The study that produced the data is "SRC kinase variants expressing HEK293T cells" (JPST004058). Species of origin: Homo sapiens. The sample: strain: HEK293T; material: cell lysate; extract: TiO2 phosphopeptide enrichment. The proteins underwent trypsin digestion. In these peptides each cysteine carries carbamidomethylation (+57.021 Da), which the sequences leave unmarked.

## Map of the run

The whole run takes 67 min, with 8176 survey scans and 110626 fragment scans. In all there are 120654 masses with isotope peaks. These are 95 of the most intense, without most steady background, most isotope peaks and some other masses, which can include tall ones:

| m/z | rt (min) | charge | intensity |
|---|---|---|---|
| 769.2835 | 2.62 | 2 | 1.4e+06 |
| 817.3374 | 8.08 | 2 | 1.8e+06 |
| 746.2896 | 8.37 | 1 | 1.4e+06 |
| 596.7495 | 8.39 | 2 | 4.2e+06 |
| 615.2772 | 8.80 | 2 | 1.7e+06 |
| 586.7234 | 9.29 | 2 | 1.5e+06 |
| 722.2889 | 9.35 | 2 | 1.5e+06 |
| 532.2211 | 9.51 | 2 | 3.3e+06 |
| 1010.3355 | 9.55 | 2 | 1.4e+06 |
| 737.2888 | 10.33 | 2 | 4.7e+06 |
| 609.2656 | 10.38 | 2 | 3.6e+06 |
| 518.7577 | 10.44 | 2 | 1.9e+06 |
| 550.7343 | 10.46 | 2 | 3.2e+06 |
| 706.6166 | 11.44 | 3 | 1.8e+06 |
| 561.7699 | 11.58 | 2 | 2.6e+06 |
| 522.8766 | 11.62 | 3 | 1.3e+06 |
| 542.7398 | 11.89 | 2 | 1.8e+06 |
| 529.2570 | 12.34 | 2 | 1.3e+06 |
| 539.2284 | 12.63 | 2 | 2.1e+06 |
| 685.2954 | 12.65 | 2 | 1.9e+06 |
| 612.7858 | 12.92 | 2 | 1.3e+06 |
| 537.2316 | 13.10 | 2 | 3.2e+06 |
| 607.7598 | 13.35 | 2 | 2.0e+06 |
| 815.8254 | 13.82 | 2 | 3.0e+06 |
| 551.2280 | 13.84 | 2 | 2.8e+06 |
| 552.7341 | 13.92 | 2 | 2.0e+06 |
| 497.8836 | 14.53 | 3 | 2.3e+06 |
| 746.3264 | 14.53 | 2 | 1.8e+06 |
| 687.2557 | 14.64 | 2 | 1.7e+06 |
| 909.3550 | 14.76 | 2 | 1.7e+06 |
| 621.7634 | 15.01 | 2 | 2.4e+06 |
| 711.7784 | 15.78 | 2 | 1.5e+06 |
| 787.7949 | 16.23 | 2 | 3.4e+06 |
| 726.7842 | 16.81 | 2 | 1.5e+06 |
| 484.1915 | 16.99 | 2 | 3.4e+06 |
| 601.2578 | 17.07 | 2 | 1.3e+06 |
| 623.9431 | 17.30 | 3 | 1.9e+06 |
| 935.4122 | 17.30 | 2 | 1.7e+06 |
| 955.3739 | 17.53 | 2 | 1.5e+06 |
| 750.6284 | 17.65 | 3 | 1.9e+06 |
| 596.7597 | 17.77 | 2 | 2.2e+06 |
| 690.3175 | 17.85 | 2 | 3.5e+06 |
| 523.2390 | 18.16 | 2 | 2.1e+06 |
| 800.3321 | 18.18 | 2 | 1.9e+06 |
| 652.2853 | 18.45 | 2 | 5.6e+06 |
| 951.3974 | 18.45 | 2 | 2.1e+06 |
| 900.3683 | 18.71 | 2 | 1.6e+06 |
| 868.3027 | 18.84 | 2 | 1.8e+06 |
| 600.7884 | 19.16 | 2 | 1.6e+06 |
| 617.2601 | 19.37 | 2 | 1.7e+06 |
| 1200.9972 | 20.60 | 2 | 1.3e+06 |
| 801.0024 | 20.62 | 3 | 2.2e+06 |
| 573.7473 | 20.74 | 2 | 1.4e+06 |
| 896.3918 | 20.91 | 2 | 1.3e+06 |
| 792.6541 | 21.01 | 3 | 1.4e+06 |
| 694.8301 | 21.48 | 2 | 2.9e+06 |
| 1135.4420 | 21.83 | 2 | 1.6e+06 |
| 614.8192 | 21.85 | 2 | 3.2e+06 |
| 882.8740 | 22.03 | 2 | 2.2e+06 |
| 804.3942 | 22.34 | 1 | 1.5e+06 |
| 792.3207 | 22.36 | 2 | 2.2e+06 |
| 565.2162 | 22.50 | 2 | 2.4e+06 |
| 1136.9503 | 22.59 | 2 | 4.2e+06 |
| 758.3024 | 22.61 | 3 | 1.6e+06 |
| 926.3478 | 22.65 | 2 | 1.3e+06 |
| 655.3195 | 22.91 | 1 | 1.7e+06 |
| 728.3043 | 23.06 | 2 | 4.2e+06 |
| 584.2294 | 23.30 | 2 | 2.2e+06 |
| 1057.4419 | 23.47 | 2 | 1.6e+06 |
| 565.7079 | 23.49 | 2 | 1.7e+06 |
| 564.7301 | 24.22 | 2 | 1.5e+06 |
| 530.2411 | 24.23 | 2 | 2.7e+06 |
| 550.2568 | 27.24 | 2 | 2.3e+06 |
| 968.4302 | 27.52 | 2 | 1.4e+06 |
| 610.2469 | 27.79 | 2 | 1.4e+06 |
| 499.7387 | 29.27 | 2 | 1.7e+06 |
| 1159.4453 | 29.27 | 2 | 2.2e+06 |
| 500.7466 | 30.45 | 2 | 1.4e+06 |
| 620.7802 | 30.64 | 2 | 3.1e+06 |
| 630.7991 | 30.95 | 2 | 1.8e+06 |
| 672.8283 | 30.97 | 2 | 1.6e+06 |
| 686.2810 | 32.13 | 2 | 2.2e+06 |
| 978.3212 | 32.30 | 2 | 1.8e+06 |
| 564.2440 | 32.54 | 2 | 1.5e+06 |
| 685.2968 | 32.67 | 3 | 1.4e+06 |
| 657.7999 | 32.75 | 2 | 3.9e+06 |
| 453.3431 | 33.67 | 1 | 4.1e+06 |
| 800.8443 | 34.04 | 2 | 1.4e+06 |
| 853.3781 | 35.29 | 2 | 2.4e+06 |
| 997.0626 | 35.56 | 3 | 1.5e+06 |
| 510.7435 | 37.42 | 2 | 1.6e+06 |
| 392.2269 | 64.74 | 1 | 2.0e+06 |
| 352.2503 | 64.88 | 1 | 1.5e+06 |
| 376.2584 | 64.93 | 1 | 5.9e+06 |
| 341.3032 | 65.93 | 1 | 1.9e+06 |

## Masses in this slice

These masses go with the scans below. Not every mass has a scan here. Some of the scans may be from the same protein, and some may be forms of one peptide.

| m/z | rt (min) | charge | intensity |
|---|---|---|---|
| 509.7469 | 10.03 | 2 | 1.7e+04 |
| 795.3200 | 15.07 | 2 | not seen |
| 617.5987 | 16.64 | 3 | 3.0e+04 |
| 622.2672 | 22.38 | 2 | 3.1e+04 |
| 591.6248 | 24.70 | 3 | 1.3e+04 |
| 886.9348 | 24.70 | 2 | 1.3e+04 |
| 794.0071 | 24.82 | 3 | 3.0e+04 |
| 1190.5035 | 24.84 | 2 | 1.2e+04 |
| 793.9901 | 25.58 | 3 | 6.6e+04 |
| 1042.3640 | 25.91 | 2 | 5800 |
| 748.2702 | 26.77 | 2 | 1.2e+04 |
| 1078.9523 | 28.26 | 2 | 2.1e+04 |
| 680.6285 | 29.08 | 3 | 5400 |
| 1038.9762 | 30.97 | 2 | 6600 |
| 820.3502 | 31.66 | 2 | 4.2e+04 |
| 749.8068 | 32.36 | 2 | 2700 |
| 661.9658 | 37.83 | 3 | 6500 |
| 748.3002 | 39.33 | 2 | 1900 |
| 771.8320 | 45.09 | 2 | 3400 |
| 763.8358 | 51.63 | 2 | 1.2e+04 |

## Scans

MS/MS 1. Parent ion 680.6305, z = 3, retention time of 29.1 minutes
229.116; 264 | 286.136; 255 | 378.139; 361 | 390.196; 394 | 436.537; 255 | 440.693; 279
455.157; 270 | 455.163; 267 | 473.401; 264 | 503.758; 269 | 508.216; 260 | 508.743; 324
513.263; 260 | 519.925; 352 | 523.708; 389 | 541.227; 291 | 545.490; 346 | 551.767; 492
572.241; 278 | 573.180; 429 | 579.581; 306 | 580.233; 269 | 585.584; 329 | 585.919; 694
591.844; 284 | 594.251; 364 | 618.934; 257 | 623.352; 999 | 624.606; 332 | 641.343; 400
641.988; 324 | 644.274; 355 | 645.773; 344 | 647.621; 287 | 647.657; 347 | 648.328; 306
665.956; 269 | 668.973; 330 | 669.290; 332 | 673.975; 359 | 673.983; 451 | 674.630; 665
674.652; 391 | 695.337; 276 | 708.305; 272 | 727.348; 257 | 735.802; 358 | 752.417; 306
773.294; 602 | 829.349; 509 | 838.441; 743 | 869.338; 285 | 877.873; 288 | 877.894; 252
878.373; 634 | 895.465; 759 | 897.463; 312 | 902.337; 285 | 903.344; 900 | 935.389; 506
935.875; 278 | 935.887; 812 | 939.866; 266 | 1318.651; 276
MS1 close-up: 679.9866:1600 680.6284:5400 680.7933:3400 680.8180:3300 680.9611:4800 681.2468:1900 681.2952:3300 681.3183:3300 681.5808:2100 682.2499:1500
Marked peaks: no ion series assigned
Peptide matches: unidentified

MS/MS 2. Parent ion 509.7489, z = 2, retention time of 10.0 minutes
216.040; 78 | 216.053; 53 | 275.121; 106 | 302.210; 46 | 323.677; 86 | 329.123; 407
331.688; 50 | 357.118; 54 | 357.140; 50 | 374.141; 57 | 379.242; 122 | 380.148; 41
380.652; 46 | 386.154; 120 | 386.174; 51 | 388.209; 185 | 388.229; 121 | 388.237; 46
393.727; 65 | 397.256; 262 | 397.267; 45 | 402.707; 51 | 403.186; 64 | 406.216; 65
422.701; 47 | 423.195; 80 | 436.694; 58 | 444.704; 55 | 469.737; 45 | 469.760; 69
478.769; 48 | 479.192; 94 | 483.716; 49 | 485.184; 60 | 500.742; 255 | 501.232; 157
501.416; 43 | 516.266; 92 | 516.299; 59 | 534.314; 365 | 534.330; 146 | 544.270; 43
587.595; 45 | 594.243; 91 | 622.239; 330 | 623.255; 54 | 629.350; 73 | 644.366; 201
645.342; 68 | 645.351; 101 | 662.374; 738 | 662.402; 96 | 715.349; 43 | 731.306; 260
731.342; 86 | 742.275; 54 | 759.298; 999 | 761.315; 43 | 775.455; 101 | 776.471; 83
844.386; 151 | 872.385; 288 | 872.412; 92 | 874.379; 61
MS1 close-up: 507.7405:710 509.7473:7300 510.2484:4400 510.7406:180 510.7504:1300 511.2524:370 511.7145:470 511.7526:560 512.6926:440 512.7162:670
Marked peaks: b5 759.298; y5 662.374; a2 329.123; y4 534.314; b4 622.239; b6 872.385; y3 397.256; a5 731.306; precursor-H2O²⁺ 500.742; int HHI 388.209; precursor-NH3²⁺ 501.232; a6 844.386; y3-H2O 379.242; y6²⁺ 388.229; y6 775.455; y5-NH3 645.351; int LQHH 516.266; a4 594.243; a1 216.040; int QHH 403.186; b3 485.184; b6²⁺ 436.694; b2 357.118; b5-NH3 742.275; y5²⁺ 331.688; b5²⁺ 380.148
Peptide matches:
- Y[+79.9663]LQHHIK - 99%

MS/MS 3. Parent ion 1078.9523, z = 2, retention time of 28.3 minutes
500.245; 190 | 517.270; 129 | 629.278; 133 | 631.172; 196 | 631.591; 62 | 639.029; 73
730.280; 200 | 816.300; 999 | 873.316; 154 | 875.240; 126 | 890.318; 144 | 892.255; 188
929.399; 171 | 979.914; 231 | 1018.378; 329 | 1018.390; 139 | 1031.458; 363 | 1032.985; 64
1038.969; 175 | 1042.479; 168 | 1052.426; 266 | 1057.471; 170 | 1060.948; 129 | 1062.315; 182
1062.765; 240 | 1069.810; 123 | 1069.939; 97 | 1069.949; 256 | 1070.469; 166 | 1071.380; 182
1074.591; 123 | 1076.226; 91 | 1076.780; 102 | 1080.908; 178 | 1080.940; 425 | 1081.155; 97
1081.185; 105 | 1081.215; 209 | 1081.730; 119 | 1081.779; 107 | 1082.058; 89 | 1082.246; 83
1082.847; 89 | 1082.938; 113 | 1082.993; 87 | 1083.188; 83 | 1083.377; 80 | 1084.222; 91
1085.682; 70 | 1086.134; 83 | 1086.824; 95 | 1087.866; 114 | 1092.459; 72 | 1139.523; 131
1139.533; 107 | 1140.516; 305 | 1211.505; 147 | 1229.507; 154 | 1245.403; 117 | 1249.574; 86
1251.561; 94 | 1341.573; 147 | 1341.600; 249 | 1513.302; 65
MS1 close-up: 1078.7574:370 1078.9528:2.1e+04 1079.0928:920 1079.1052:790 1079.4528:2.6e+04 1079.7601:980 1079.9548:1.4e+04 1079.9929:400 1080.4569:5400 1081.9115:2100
Marked peaks: y6 816.300; b8 1018.378; precursor-H2O²⁺ 1069.949; b11 1341.600; y7 929.399; y8 1042.479; b10-NH3 1211.505; b7 890.318; b6-H2O 629.278; y9 1139.523; y10-H2O 1249.574
Peptide matches:
- LSDTTEY[+79.9663]QPILSSY[+79.9663]SHR - 75%
- LSDTTEY[+79.9663]QPILSSYS[+79.9663]HR - 5%
The site of the modification is ambiguous.

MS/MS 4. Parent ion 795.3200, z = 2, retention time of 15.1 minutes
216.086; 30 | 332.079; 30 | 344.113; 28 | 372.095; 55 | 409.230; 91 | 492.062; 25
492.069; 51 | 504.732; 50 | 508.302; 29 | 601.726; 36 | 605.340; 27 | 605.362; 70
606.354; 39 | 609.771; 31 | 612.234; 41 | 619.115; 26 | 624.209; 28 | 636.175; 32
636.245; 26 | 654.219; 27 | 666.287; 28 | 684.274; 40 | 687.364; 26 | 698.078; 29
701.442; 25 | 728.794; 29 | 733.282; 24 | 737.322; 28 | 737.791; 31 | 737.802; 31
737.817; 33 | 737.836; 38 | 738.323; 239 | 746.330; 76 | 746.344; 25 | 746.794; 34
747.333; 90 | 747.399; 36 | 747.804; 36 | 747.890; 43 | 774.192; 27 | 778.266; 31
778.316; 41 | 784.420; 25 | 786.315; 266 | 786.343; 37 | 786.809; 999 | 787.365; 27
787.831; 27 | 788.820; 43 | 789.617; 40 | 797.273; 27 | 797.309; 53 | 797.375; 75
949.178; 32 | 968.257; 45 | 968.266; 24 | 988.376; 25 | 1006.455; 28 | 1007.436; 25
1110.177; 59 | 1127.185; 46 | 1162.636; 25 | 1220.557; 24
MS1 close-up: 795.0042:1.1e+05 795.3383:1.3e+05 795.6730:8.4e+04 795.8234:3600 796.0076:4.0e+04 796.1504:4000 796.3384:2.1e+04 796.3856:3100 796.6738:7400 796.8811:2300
Marked peaks: precursor-NH3²⁺ 786.809; precursor-H2O²⁺ 786.315; y3 409.230; precursor-H3PO4²⁺ 746.330; y5 605.362; b2 372.095; b7-NH3 968.257; y10²⁺ 609.771; y4 508.302; y8 1006.455
Peptide matches:
- QY[+79.9663]PDS[+79.9663]PHPVPHR - 90%

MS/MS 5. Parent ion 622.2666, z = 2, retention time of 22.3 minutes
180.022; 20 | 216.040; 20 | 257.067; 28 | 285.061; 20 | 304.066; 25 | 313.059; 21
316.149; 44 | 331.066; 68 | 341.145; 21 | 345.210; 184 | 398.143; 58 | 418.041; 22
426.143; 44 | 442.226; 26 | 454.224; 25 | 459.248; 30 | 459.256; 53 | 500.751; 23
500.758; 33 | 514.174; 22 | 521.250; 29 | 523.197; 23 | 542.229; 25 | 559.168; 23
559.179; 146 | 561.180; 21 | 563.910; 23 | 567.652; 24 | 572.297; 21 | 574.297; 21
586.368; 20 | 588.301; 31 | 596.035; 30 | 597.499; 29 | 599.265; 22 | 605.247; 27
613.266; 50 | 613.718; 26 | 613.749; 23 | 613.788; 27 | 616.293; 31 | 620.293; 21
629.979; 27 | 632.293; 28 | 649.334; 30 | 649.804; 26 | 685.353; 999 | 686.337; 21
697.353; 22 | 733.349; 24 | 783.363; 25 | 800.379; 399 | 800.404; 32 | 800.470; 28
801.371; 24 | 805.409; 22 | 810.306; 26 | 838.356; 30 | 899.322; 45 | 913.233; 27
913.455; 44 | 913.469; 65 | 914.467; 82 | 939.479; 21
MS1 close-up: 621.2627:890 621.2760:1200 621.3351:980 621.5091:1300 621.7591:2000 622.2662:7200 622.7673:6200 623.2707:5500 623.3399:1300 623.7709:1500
Marked peaks: y6 685.353; y7 800.379; y3 345.210; b4 559.179; b2 331.066; y8 913.469; y4 459.256; precursor-H2O²⁺ 613.266; b7 899.322; b3-H2O 426.143; int SLD 316.149; y5 588.301; y4-NH3 442.226; y7-NH3 783.363; y9²⁺ 500.751; precursor-NH3²⁺ 613.749; int PEN 341.145; b2-H2O 313.059; a1 216.040
Peptide matches:
- Y[+79.9663]SLDPENPTK - 99%

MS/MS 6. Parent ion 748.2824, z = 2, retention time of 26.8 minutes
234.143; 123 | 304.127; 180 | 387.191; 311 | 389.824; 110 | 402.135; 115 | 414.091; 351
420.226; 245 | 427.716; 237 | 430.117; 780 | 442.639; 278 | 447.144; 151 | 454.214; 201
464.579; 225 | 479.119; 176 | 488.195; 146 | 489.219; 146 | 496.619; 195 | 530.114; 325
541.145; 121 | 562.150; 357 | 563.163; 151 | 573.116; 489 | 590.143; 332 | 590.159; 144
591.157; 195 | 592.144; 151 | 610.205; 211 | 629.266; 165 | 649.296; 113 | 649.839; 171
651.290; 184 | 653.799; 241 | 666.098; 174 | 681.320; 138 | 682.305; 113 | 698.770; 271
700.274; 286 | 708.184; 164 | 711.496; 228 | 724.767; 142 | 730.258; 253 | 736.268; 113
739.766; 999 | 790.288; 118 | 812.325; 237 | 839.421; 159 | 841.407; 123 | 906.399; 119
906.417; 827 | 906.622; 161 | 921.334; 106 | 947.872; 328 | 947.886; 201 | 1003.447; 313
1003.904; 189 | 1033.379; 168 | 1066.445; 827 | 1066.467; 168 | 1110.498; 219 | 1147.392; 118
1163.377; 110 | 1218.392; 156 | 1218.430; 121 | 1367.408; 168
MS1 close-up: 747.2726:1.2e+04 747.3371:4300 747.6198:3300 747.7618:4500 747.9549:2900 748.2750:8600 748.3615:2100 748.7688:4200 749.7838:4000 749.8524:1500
Marked peaks: precursor-NH3²⁺ 739.766; y8 906.417; y9 1066.445; b2 430.117; a3 562.150; b3 590.143; y4 420.226
Peptide matches:
- WY[+79.9663]CPQCTAAMK - 99%

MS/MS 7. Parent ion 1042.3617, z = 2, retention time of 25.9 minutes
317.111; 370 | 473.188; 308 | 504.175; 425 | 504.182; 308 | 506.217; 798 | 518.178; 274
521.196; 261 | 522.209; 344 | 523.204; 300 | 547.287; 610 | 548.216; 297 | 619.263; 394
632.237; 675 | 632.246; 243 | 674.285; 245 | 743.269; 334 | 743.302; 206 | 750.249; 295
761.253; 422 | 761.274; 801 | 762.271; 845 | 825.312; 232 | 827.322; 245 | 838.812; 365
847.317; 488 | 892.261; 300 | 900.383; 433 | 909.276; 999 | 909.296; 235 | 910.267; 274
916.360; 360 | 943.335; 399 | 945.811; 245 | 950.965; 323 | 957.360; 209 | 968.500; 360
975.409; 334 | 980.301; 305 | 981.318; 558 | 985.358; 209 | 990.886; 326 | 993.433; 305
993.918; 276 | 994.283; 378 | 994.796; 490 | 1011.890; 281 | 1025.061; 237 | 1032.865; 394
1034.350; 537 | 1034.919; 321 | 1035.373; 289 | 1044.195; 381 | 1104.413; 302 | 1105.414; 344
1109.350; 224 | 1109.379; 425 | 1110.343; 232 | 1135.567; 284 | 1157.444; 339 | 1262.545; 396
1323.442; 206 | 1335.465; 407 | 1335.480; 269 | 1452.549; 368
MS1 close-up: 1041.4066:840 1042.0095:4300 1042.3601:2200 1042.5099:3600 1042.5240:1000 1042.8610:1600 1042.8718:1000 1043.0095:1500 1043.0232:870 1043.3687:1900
Marked peaks: y6 909.276; b6 761.274; y4 506.217; b5 632.237; y13²⁺ 847.317; b4 504.175; y13-NH3²⁺ 838.812; b9+i 1105.414; b10-H2O 1157.444; b6-H2O 743.269; int EDVE 473.188; y7 980.301; b9 1104.413; b11 1335.480; y8 1109.350; b8-H2O 957.360; y10 1323.442
Peptide matches:
- DCDLQEDVEACY[+79.9663]NCGR - 99%

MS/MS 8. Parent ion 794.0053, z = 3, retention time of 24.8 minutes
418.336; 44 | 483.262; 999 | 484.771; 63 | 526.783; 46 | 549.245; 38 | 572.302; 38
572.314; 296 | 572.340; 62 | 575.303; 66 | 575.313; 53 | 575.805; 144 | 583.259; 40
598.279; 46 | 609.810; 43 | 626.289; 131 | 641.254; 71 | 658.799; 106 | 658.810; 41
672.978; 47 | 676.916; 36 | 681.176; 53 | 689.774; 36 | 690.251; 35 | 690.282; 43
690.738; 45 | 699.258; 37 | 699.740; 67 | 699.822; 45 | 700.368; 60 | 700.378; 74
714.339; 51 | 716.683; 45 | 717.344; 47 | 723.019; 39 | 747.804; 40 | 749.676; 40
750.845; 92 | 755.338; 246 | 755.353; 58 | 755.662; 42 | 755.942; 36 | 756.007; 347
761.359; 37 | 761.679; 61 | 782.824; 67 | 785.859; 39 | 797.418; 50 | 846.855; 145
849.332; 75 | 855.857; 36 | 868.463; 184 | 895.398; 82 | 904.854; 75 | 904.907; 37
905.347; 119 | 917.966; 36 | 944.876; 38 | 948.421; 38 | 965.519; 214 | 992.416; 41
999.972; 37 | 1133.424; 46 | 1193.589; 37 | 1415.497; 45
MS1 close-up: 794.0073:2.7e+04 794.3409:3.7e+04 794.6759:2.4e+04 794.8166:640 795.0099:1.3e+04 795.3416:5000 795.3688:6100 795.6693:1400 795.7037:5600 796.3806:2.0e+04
Marked peaks: y10²⁺ 483.262; y6 572.314; y10 965.519; y9 868.463; b5 626.289; y13²⁺ 658.799; y15²⁺ 750.845; b16²⁺ 904.854; y7 700.378; y12²⁺ 575.303; y11²⁺ 526.783; b10-H3PO4 1133.424; b12 1415.497; y13-H3PO4²⁺ 609.810; b17-NH3²⁺ 944.876; precursor-H3PO4³⁺ 761.359; b12-H2O²⁺ 699.258; b16-H3PO4²⁺ 855.857
Peptide matches:
- EHYPVSS[+79.9663]PSS[+79.9663]PSPPAQPGGVSR - 50%
- EHYPVS[+79.9663]SPSS[+79.9663]PSPPAQPGGVSR - 25%
- EHY[+79.9663]PVSSPSS[+79.9663]PSPPAQPGGVSR - 10%
The site of the modification is ambiguous.

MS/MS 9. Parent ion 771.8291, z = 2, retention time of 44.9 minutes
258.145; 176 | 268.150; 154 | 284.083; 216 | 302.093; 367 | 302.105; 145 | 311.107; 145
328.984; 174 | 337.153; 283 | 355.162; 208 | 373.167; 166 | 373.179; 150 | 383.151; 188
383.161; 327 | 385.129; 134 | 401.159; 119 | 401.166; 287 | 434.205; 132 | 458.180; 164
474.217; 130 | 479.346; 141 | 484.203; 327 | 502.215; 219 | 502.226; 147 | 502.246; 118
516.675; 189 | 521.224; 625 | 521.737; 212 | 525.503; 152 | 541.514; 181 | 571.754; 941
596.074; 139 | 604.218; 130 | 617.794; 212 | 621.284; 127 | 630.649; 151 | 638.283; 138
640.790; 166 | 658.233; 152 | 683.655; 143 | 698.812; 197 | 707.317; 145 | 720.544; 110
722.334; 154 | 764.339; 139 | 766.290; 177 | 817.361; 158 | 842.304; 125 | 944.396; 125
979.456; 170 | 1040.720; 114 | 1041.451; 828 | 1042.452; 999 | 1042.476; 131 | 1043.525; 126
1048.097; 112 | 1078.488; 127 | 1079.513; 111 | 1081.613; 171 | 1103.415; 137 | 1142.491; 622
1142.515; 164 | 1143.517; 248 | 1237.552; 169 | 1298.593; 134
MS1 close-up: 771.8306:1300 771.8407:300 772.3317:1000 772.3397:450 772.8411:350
Marked peaks: y7+i 1042.452; y8²⁺ 571.754; y7 1041.451; y7²⁺ 521.224; y8 1142.491; b3 302.093; b4-H2O 383.161; b5-H2O 484.203; b4 401.166; b5 502.215; b3-H2O 284.083; y11-NH3²⁺ 698.812; int GVT 258.145; y10-H2O²⁺ 640.790; y11²⁺ 707.317; y10 1298.593; a5 474.217; y9²⁺ 621.284; b7 842.304; y6 944.396
Peptide matches:
- EDGVTPY[+79.9663]M[+15.9949]IFFK - 90%

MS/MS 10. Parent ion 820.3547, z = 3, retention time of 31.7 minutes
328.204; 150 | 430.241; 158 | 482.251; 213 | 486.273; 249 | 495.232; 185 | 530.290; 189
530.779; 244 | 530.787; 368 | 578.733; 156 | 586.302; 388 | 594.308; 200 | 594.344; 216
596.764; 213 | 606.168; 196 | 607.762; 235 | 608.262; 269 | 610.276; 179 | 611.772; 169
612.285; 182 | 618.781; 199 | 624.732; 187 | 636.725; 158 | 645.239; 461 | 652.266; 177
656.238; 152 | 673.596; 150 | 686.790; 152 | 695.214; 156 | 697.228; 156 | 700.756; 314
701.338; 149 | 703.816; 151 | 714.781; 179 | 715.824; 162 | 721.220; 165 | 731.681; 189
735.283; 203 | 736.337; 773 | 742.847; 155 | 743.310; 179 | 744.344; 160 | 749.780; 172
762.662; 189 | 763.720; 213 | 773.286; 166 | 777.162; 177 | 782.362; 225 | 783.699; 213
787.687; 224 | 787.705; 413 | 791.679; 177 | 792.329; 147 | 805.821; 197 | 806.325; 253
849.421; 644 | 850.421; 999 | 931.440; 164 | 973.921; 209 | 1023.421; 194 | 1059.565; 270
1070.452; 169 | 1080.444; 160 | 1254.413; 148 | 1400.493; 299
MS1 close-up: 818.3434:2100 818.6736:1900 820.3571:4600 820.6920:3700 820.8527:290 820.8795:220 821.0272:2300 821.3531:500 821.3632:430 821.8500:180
Marked peaks: y6 736.337; y7 849.421; precursor-H3PO4³⁺ 787.705; b11²⁺ 700.756; b11 1400.493; y9 1059.565; b13²⁺+i 806.325; y16-NH3²⁺ 973.921; y10²⁺ 594.308; b13²⁺ 805.821; y9²⁺ 530.290; b9-H3PO4 931.440; y11²⁺ 715.824; b10²⁺ 636.725; b7-H3PO4 701.338; b10-H2O 1254.413
Peptide matches:
- S[+79.9663]SKLSDTTEY[+79.9663]QPILSSYSHR - 45%
- SSKLS[+79.9663]DTTEY[+79.9663]QPILSSYSHR - 25%
- SS[+79.9663]KLSDTTEY[+79.9663]QPILSSYSHR - 15%
The site of the modification is ambiguous.

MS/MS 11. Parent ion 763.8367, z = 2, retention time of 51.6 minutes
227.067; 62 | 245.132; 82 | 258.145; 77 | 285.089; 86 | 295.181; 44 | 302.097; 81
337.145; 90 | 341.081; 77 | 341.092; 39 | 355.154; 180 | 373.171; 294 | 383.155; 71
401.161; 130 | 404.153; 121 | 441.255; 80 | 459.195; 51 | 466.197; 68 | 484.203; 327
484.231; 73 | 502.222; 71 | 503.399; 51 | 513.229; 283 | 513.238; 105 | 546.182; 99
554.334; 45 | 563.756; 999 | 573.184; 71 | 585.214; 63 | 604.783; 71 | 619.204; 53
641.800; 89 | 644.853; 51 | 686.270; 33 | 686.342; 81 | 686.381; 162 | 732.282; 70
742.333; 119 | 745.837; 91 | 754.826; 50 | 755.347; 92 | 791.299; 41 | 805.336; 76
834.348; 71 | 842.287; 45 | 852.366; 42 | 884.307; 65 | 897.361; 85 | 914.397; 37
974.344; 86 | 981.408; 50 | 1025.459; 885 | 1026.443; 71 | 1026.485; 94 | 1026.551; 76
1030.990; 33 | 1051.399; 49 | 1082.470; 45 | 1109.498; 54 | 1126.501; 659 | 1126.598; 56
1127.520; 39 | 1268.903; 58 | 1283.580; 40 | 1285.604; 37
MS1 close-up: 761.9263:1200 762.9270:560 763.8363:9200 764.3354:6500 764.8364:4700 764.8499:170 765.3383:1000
Relative to scan 9, the neutral mass is about 15.98 Da lighter. Shared peaks include that scan's b3, b4, b5 and b7. Moved by the same mass, divided by the ion's charge: that scan's y7 to 1025.459, y7²⁺ to 513.229, y8 to 1126.501, y8²⁺ to 563.756.
Marked peaks: y8²⁺ 563.756; y7 1025.459; y8 1126.501; b5-H2O 484.203; a4 373.171; y7²⁺ 513.229; b4 401.161; y10²⁺ 641.800; int MI 245.132; b3 302.097; y3 441.255; int GVT 258.145; b5 502.222; y9-NH3²⁺ 604.783; b4-H2O 383.155; int PY[+79.9663]MIF 732.282; int PY[+79.9663]MI 585.214; b2-H2O 227.067; y8-NH3 1109.498; precursor-H2O²⁺ 754.826; b7 842.287; y4 554.334; int PY[+79.9663] 341.092
Peptide matches:
- EDGVTPY[+79.9663]MIFFK - 99%

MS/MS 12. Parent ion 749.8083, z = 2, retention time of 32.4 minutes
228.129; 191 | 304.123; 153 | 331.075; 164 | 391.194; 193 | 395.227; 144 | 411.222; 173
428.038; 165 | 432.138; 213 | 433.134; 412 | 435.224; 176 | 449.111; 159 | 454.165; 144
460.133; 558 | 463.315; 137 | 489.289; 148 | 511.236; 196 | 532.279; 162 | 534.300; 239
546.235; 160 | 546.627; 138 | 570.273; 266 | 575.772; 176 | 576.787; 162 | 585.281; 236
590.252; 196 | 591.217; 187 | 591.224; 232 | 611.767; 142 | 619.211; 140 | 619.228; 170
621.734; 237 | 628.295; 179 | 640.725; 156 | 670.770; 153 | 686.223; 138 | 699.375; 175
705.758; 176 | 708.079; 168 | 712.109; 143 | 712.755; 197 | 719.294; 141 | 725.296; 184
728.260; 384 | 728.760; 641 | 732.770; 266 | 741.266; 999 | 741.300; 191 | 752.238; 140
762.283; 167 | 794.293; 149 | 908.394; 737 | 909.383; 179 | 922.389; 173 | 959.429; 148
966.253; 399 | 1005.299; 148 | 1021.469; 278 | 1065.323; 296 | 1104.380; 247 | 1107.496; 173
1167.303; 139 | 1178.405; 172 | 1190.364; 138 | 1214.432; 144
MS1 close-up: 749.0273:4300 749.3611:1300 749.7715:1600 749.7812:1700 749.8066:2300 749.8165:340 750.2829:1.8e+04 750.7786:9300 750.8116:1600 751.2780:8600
Marked peaks: y7 908.394; b3-H2O 460.133; y8 1021.469; b8 1104.380; b4 591.224; y8²⁺ 511.236; precursor-NH3²⁺ 741.300; y10²⁺ 628.295; y9-H2O²⁺ 575.772; b2 331.075; y4 532.279; y3 395.227
Peptide matches:
- Y[+79.9663]SFLCSEHFTK - 98%

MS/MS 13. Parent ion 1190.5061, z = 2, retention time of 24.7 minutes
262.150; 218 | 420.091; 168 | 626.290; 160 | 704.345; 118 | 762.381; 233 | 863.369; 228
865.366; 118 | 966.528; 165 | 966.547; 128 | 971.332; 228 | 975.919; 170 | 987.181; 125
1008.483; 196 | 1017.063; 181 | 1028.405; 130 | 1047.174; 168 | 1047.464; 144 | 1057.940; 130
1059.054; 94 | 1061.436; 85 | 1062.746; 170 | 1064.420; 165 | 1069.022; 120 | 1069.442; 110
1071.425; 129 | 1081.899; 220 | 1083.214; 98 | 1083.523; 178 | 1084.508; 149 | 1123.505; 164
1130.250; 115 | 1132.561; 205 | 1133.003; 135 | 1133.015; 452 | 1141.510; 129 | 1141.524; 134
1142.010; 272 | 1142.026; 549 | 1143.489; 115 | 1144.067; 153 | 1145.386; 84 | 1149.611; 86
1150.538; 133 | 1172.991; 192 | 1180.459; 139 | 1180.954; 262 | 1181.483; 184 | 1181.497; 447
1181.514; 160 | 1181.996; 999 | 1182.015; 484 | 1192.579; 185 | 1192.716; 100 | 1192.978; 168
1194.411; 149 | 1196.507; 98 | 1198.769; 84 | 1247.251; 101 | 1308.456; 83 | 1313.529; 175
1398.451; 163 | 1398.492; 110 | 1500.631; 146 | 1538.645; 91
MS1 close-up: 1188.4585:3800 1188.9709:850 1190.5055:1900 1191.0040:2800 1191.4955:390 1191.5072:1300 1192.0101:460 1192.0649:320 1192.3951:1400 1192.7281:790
Marked peaks: precursor-NH3²⁺ 1181.996; precursor-H2O²⁺ 1181.497; precursor-H3PO4²⁺+i 1142.010; y2 262.150; y12-NH3 1132.561; y19²⁺ 975.919; b9 1064.420; b5 626.290; precursor-H3PO4²⁺ 1141.510; y12 1149.611
Peptide matches:
- EHYPVSS[+79.9663]PSS[+79.9663]PSPPAQPGGVSR - 15%
- EHYPVS[+79.9663]SPSS[+79.9663]PSPPAQPGGVSR - 15%
- EHYPVS[+79.9663]S[+79.9663]PSSPSPPAQPGGVSR - 15%
- EHYPVSSPS[+79.9663]S[+79.9663]PSPPAQPGGVSR - 15%
The site of the modification is ambiguous.

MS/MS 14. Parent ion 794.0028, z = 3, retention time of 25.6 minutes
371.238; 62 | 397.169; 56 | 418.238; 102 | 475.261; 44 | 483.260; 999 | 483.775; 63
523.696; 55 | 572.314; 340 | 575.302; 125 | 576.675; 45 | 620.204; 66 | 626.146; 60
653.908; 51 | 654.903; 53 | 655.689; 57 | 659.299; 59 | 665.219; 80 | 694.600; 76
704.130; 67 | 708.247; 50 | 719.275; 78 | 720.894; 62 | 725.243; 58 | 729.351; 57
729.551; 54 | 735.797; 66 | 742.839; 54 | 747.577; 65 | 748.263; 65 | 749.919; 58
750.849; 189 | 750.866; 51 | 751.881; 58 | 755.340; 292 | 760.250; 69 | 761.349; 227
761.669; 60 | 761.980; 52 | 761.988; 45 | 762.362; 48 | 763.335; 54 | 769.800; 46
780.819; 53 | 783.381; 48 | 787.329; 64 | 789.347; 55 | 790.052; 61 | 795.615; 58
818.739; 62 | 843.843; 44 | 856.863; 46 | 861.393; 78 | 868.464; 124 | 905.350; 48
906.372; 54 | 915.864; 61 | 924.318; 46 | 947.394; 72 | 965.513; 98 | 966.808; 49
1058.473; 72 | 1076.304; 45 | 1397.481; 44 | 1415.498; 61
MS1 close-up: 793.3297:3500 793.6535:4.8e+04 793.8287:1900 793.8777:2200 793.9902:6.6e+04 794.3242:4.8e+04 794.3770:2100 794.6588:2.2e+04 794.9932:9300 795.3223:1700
Marked peaks: y10²⁺ 483.260; y6 572.314; precursor-H3PO4³⁺ 761.349; y15²⁺ 750.849; y12²⁺ 575.302; y9 868.464; y4 418.238; y10 965.513; b12 1415.498; b9-H2O²⁺ 523.696; b12²⁺ 708.247; b12-H2O 1397.481; y5 475.261
Peptide matches:
- EHY[+79.9663]PVSSPSS[+79.9663]PSPPAQPGGVSR - 25%
- EHYPVSS[+79.9663]PSS[+79.9663]PSPPAQPGGVSR - 20%
- EHY[+79.9663]PVSSPS[+79.9663]SPSPPAQPGGVSR - 10%
- EHYPVS[+79.9663]SPSS[+79.9663]PSPPAQPGGVSR - 10%
The site of the modification is ambiguous.

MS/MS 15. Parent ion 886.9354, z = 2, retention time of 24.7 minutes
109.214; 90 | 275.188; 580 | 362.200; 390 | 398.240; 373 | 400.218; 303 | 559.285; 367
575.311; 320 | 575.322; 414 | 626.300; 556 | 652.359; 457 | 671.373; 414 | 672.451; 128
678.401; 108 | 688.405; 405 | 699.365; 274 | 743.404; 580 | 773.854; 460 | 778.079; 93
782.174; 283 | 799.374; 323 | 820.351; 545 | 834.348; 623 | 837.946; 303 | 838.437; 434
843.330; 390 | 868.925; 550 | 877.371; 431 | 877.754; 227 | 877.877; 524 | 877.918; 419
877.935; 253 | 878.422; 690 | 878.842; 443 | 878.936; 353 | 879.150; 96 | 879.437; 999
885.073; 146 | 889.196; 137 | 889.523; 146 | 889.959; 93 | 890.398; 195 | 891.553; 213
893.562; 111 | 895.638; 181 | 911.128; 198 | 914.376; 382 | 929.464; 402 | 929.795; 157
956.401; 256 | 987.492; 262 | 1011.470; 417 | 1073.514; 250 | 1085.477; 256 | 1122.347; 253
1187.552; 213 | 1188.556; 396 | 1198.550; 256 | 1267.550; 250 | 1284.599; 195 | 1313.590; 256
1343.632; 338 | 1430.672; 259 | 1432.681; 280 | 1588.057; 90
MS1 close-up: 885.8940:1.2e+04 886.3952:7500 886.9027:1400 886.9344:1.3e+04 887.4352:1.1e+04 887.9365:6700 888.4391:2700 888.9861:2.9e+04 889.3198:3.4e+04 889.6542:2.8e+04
Marked peaks: precursor-NH3²⁺ 878.422; y6-NH3 671.373; y6 688.405; y3 362.200; int AINV 398.240; y5 575.311; b4 400.218; precursor-H3PO4²⁺ 837.946; y13 1430.672; b10 1085.477; b11 1198.550; precursor-H2O²⁺ 877.935; y9 1073.514; y10 1187.552
Peptide matches:
- KVDGSVNAY[+79.9663]AINVSQK - 90%

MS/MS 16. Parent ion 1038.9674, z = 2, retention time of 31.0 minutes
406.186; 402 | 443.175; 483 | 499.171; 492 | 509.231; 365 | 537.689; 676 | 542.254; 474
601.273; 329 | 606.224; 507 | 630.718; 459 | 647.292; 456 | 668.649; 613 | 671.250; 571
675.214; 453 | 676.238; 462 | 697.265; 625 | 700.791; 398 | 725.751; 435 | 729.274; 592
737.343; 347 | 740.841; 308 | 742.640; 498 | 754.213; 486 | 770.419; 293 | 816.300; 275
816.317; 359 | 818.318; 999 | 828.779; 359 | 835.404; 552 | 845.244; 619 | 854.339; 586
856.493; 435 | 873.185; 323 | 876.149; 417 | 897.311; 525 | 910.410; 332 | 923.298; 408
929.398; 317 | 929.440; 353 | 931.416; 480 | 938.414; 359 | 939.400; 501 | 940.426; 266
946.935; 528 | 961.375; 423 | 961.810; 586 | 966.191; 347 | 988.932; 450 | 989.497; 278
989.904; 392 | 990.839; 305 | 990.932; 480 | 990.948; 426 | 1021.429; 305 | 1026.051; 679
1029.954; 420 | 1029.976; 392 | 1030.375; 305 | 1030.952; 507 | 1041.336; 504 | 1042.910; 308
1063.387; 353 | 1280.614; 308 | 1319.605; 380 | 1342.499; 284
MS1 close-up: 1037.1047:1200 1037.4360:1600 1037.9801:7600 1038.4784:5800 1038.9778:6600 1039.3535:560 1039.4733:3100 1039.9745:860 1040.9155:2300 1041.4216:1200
Marked peaks: y5 729.274; b6 647.292; precursor-H2O²⁺ 1029.954; b8 938.414; y7 929.398; y6 816.300
Peptide matches:
- LSDTTEYQPILSSY[+79.9663]SHR - 55%
- LSDTTEYQPILSSYS[+79.9663]HR - 20%
- LSDTTEYQPILSS[+79.9663]YSHR - 5%
The site of the modification is ambiguous.

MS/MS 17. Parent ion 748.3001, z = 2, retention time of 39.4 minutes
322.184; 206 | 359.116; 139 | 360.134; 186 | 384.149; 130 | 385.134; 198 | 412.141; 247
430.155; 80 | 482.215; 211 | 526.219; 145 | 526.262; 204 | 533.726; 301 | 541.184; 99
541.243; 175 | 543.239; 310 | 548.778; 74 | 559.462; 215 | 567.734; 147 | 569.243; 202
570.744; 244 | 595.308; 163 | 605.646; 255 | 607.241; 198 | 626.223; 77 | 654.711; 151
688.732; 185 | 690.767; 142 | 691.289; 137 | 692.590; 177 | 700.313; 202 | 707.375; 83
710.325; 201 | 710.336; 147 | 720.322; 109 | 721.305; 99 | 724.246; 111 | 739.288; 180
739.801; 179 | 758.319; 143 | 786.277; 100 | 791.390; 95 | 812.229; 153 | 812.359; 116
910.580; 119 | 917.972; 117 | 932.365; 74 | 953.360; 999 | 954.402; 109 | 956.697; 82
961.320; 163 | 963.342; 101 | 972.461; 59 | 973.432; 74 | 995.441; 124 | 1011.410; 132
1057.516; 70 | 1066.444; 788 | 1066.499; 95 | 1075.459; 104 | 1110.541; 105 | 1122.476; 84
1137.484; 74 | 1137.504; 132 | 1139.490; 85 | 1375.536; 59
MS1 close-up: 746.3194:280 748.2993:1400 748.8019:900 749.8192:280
Marked peaks: y6 953.360; y7 1066.444; b5 543.239; y7²⁺ 533.726; b4-H2O 412.141; y3 482.215; y2 322.184; y8²⁺ 569.243; y5 710.325; precursor-H2O²⁺ 739.288; precursor-NH3²⁺ 739.801; y4 595.308; b5-NH3 526.219; b3 359.116; b6 786.277; b4 430.155; y8 1137.484
Peptide matches:
- DNEALY[+79.9663]DICFR - 99%

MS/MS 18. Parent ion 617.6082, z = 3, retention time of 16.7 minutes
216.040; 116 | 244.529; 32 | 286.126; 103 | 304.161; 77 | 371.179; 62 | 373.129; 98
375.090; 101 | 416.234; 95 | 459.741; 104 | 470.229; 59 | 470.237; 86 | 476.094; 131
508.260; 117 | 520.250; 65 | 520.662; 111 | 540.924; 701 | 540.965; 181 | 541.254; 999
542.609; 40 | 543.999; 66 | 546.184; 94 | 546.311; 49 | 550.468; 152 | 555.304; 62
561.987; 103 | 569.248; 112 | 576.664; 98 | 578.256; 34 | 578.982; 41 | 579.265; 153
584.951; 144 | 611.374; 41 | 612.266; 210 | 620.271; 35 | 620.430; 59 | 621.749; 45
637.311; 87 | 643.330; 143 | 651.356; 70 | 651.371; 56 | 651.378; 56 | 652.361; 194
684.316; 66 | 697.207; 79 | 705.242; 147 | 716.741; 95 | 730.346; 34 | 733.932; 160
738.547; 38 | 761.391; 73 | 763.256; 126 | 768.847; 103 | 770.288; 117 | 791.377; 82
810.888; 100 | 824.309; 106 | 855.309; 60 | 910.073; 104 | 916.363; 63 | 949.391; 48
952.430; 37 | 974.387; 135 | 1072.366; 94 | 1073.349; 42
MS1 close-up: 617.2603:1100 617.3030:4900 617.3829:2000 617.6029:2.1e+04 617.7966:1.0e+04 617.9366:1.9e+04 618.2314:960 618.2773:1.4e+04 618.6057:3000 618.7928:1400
Marked peaks: y12³⁺+i 541.254; y12³⁺ 540.924; y13³⁺ 579.265; precursor-H3PO4³⁺ 584.951; y12²⁺ 810.888; b8 1072.366; y2 304.161; y5 651.356; y10²⁺ 684.316
Peptide matches:
- DDPRDETY[+79.9663]KPHLER - 80%
- DDPRDET[+79.9663]YKPHLER - 10%
The site of the modification is ambiguous.

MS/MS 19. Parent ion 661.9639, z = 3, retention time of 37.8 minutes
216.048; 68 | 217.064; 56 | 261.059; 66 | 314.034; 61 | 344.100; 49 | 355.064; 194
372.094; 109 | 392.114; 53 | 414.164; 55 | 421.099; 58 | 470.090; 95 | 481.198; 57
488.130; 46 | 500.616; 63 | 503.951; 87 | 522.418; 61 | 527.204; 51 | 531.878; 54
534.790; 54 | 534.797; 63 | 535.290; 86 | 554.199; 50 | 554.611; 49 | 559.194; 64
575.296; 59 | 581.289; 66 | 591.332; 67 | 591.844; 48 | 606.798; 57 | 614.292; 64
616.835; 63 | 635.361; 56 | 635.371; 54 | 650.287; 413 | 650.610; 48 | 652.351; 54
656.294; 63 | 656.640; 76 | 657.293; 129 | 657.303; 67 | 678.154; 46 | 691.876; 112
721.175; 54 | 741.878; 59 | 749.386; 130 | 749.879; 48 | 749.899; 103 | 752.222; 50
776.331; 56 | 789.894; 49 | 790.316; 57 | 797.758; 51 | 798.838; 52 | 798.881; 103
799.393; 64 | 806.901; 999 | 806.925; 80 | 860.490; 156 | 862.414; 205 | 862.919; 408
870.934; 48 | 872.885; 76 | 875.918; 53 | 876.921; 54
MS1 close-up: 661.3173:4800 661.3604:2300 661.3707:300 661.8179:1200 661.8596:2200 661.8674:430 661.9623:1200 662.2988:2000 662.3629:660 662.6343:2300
Marked peaks: y14²⁺ 806.901; y15-NH3²⁺+i 862.919; y15-NH3²⁺ 862.414; b2-NH3 355.064; y7 860.490; y13²⁺ 749.386; y12²⁺ 691.876; b2 372.094; b3-NH3 470.090; y10²⁺ 591.332; y9²⁺ 534.797; precursor-NH3³⁺ 656.294; b9-NH3²⁺ 554.199; a2 344.100; y15²⁺ 870.934
Peptide matches:
- Y[+79.9663]QDDNSLAHPNLFIEK - 90%

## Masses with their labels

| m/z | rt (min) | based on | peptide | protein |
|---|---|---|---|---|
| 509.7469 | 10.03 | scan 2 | Y[+79.9663]LQHHIK | ZFP91 |
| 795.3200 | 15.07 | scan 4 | QY[+79.9663]PDS[+79.9663]PHPVPHR | RPRD2 |
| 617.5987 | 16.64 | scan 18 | DDPRDETY[+79.9663]KPHLER (site uncertain) | ZFP91 |
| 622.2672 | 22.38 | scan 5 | Y[+79.9663]SLDPENPTK | RPL17 |
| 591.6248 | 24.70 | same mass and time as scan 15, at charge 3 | KVDGSVNAY[+79.9663]AINVSQK | SNRNP27 |
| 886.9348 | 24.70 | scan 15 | KVDGSVNAY[+79.9663]AINVSQK | SNRNP27 |
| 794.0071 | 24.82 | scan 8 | EHYPVSS[+79.9663]PSS[+79.9663]PSPPAQPGGVSR (site uncertain) | ANKRD17 |
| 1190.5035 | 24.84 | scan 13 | EHYPVSS[+79.9663]PSS[+79.9663]PSPPAQPGGVSR (only a guess) | ANKRD17, if the peptide is right |
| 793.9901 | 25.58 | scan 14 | EHY[+79.9663]PVSSPSS[+79.9663]PSPPAQPGGVSR (only a guess) | ANKRD17, if the peptide is right |
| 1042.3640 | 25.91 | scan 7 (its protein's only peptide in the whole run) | DCDLQEDVEACY[+79.9663]NCGR | CNBP (rests on one peptide) |
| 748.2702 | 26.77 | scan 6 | WY[+79.9663]CPQCTAAMK | ING3 |
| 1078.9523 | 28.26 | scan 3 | LSDTTEY[+79.9663]QPILSSY[+79.9663]SHR (uncertain) | RPRD2, if the peptide is right |
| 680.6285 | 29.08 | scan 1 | unknown | - |
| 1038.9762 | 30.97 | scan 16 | LSDTTEYQPILSSY[+79.9663]SHR (site uncertain) | RPRD2 |
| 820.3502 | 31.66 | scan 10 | S[+79.9663]SKLSDTTEY[+79.9663]QPILSSYSHR (site uncertain) | RPRD2 |
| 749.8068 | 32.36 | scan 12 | Y[+79.9663]SFLCSEHFTK | THAP4 |
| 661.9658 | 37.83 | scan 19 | Y[+79.9663]QDDNSLAHPNLFIEK | RSRC1 |
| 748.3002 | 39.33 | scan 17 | DNEALY[+79.9663]DICFR | TUBB (or a close relative) |
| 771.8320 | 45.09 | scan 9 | EDGVTPY[+79.9663]M[+15.9949]IFFK | TPT1 |
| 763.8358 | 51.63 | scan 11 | EDGVTPY[+79.9663]MIFFK | TPT1 |

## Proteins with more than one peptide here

- Scans 2 and 18: 2 peptides of E3 ubiquitin-protein ligase ZFP91 (ZFP91, Q96JP5). These scans cover residues 228-241 and 327-333 of its 570 residues.
- Scans 4, 10 and 16: 3 peptides of Regulation of nuclear pre-mRNA domain-containing protein 2 (RPRD2, Q5VT52). These scans cover residues 860-879 and 961-972 of its 1461 residues. Scan 3 may belong here too.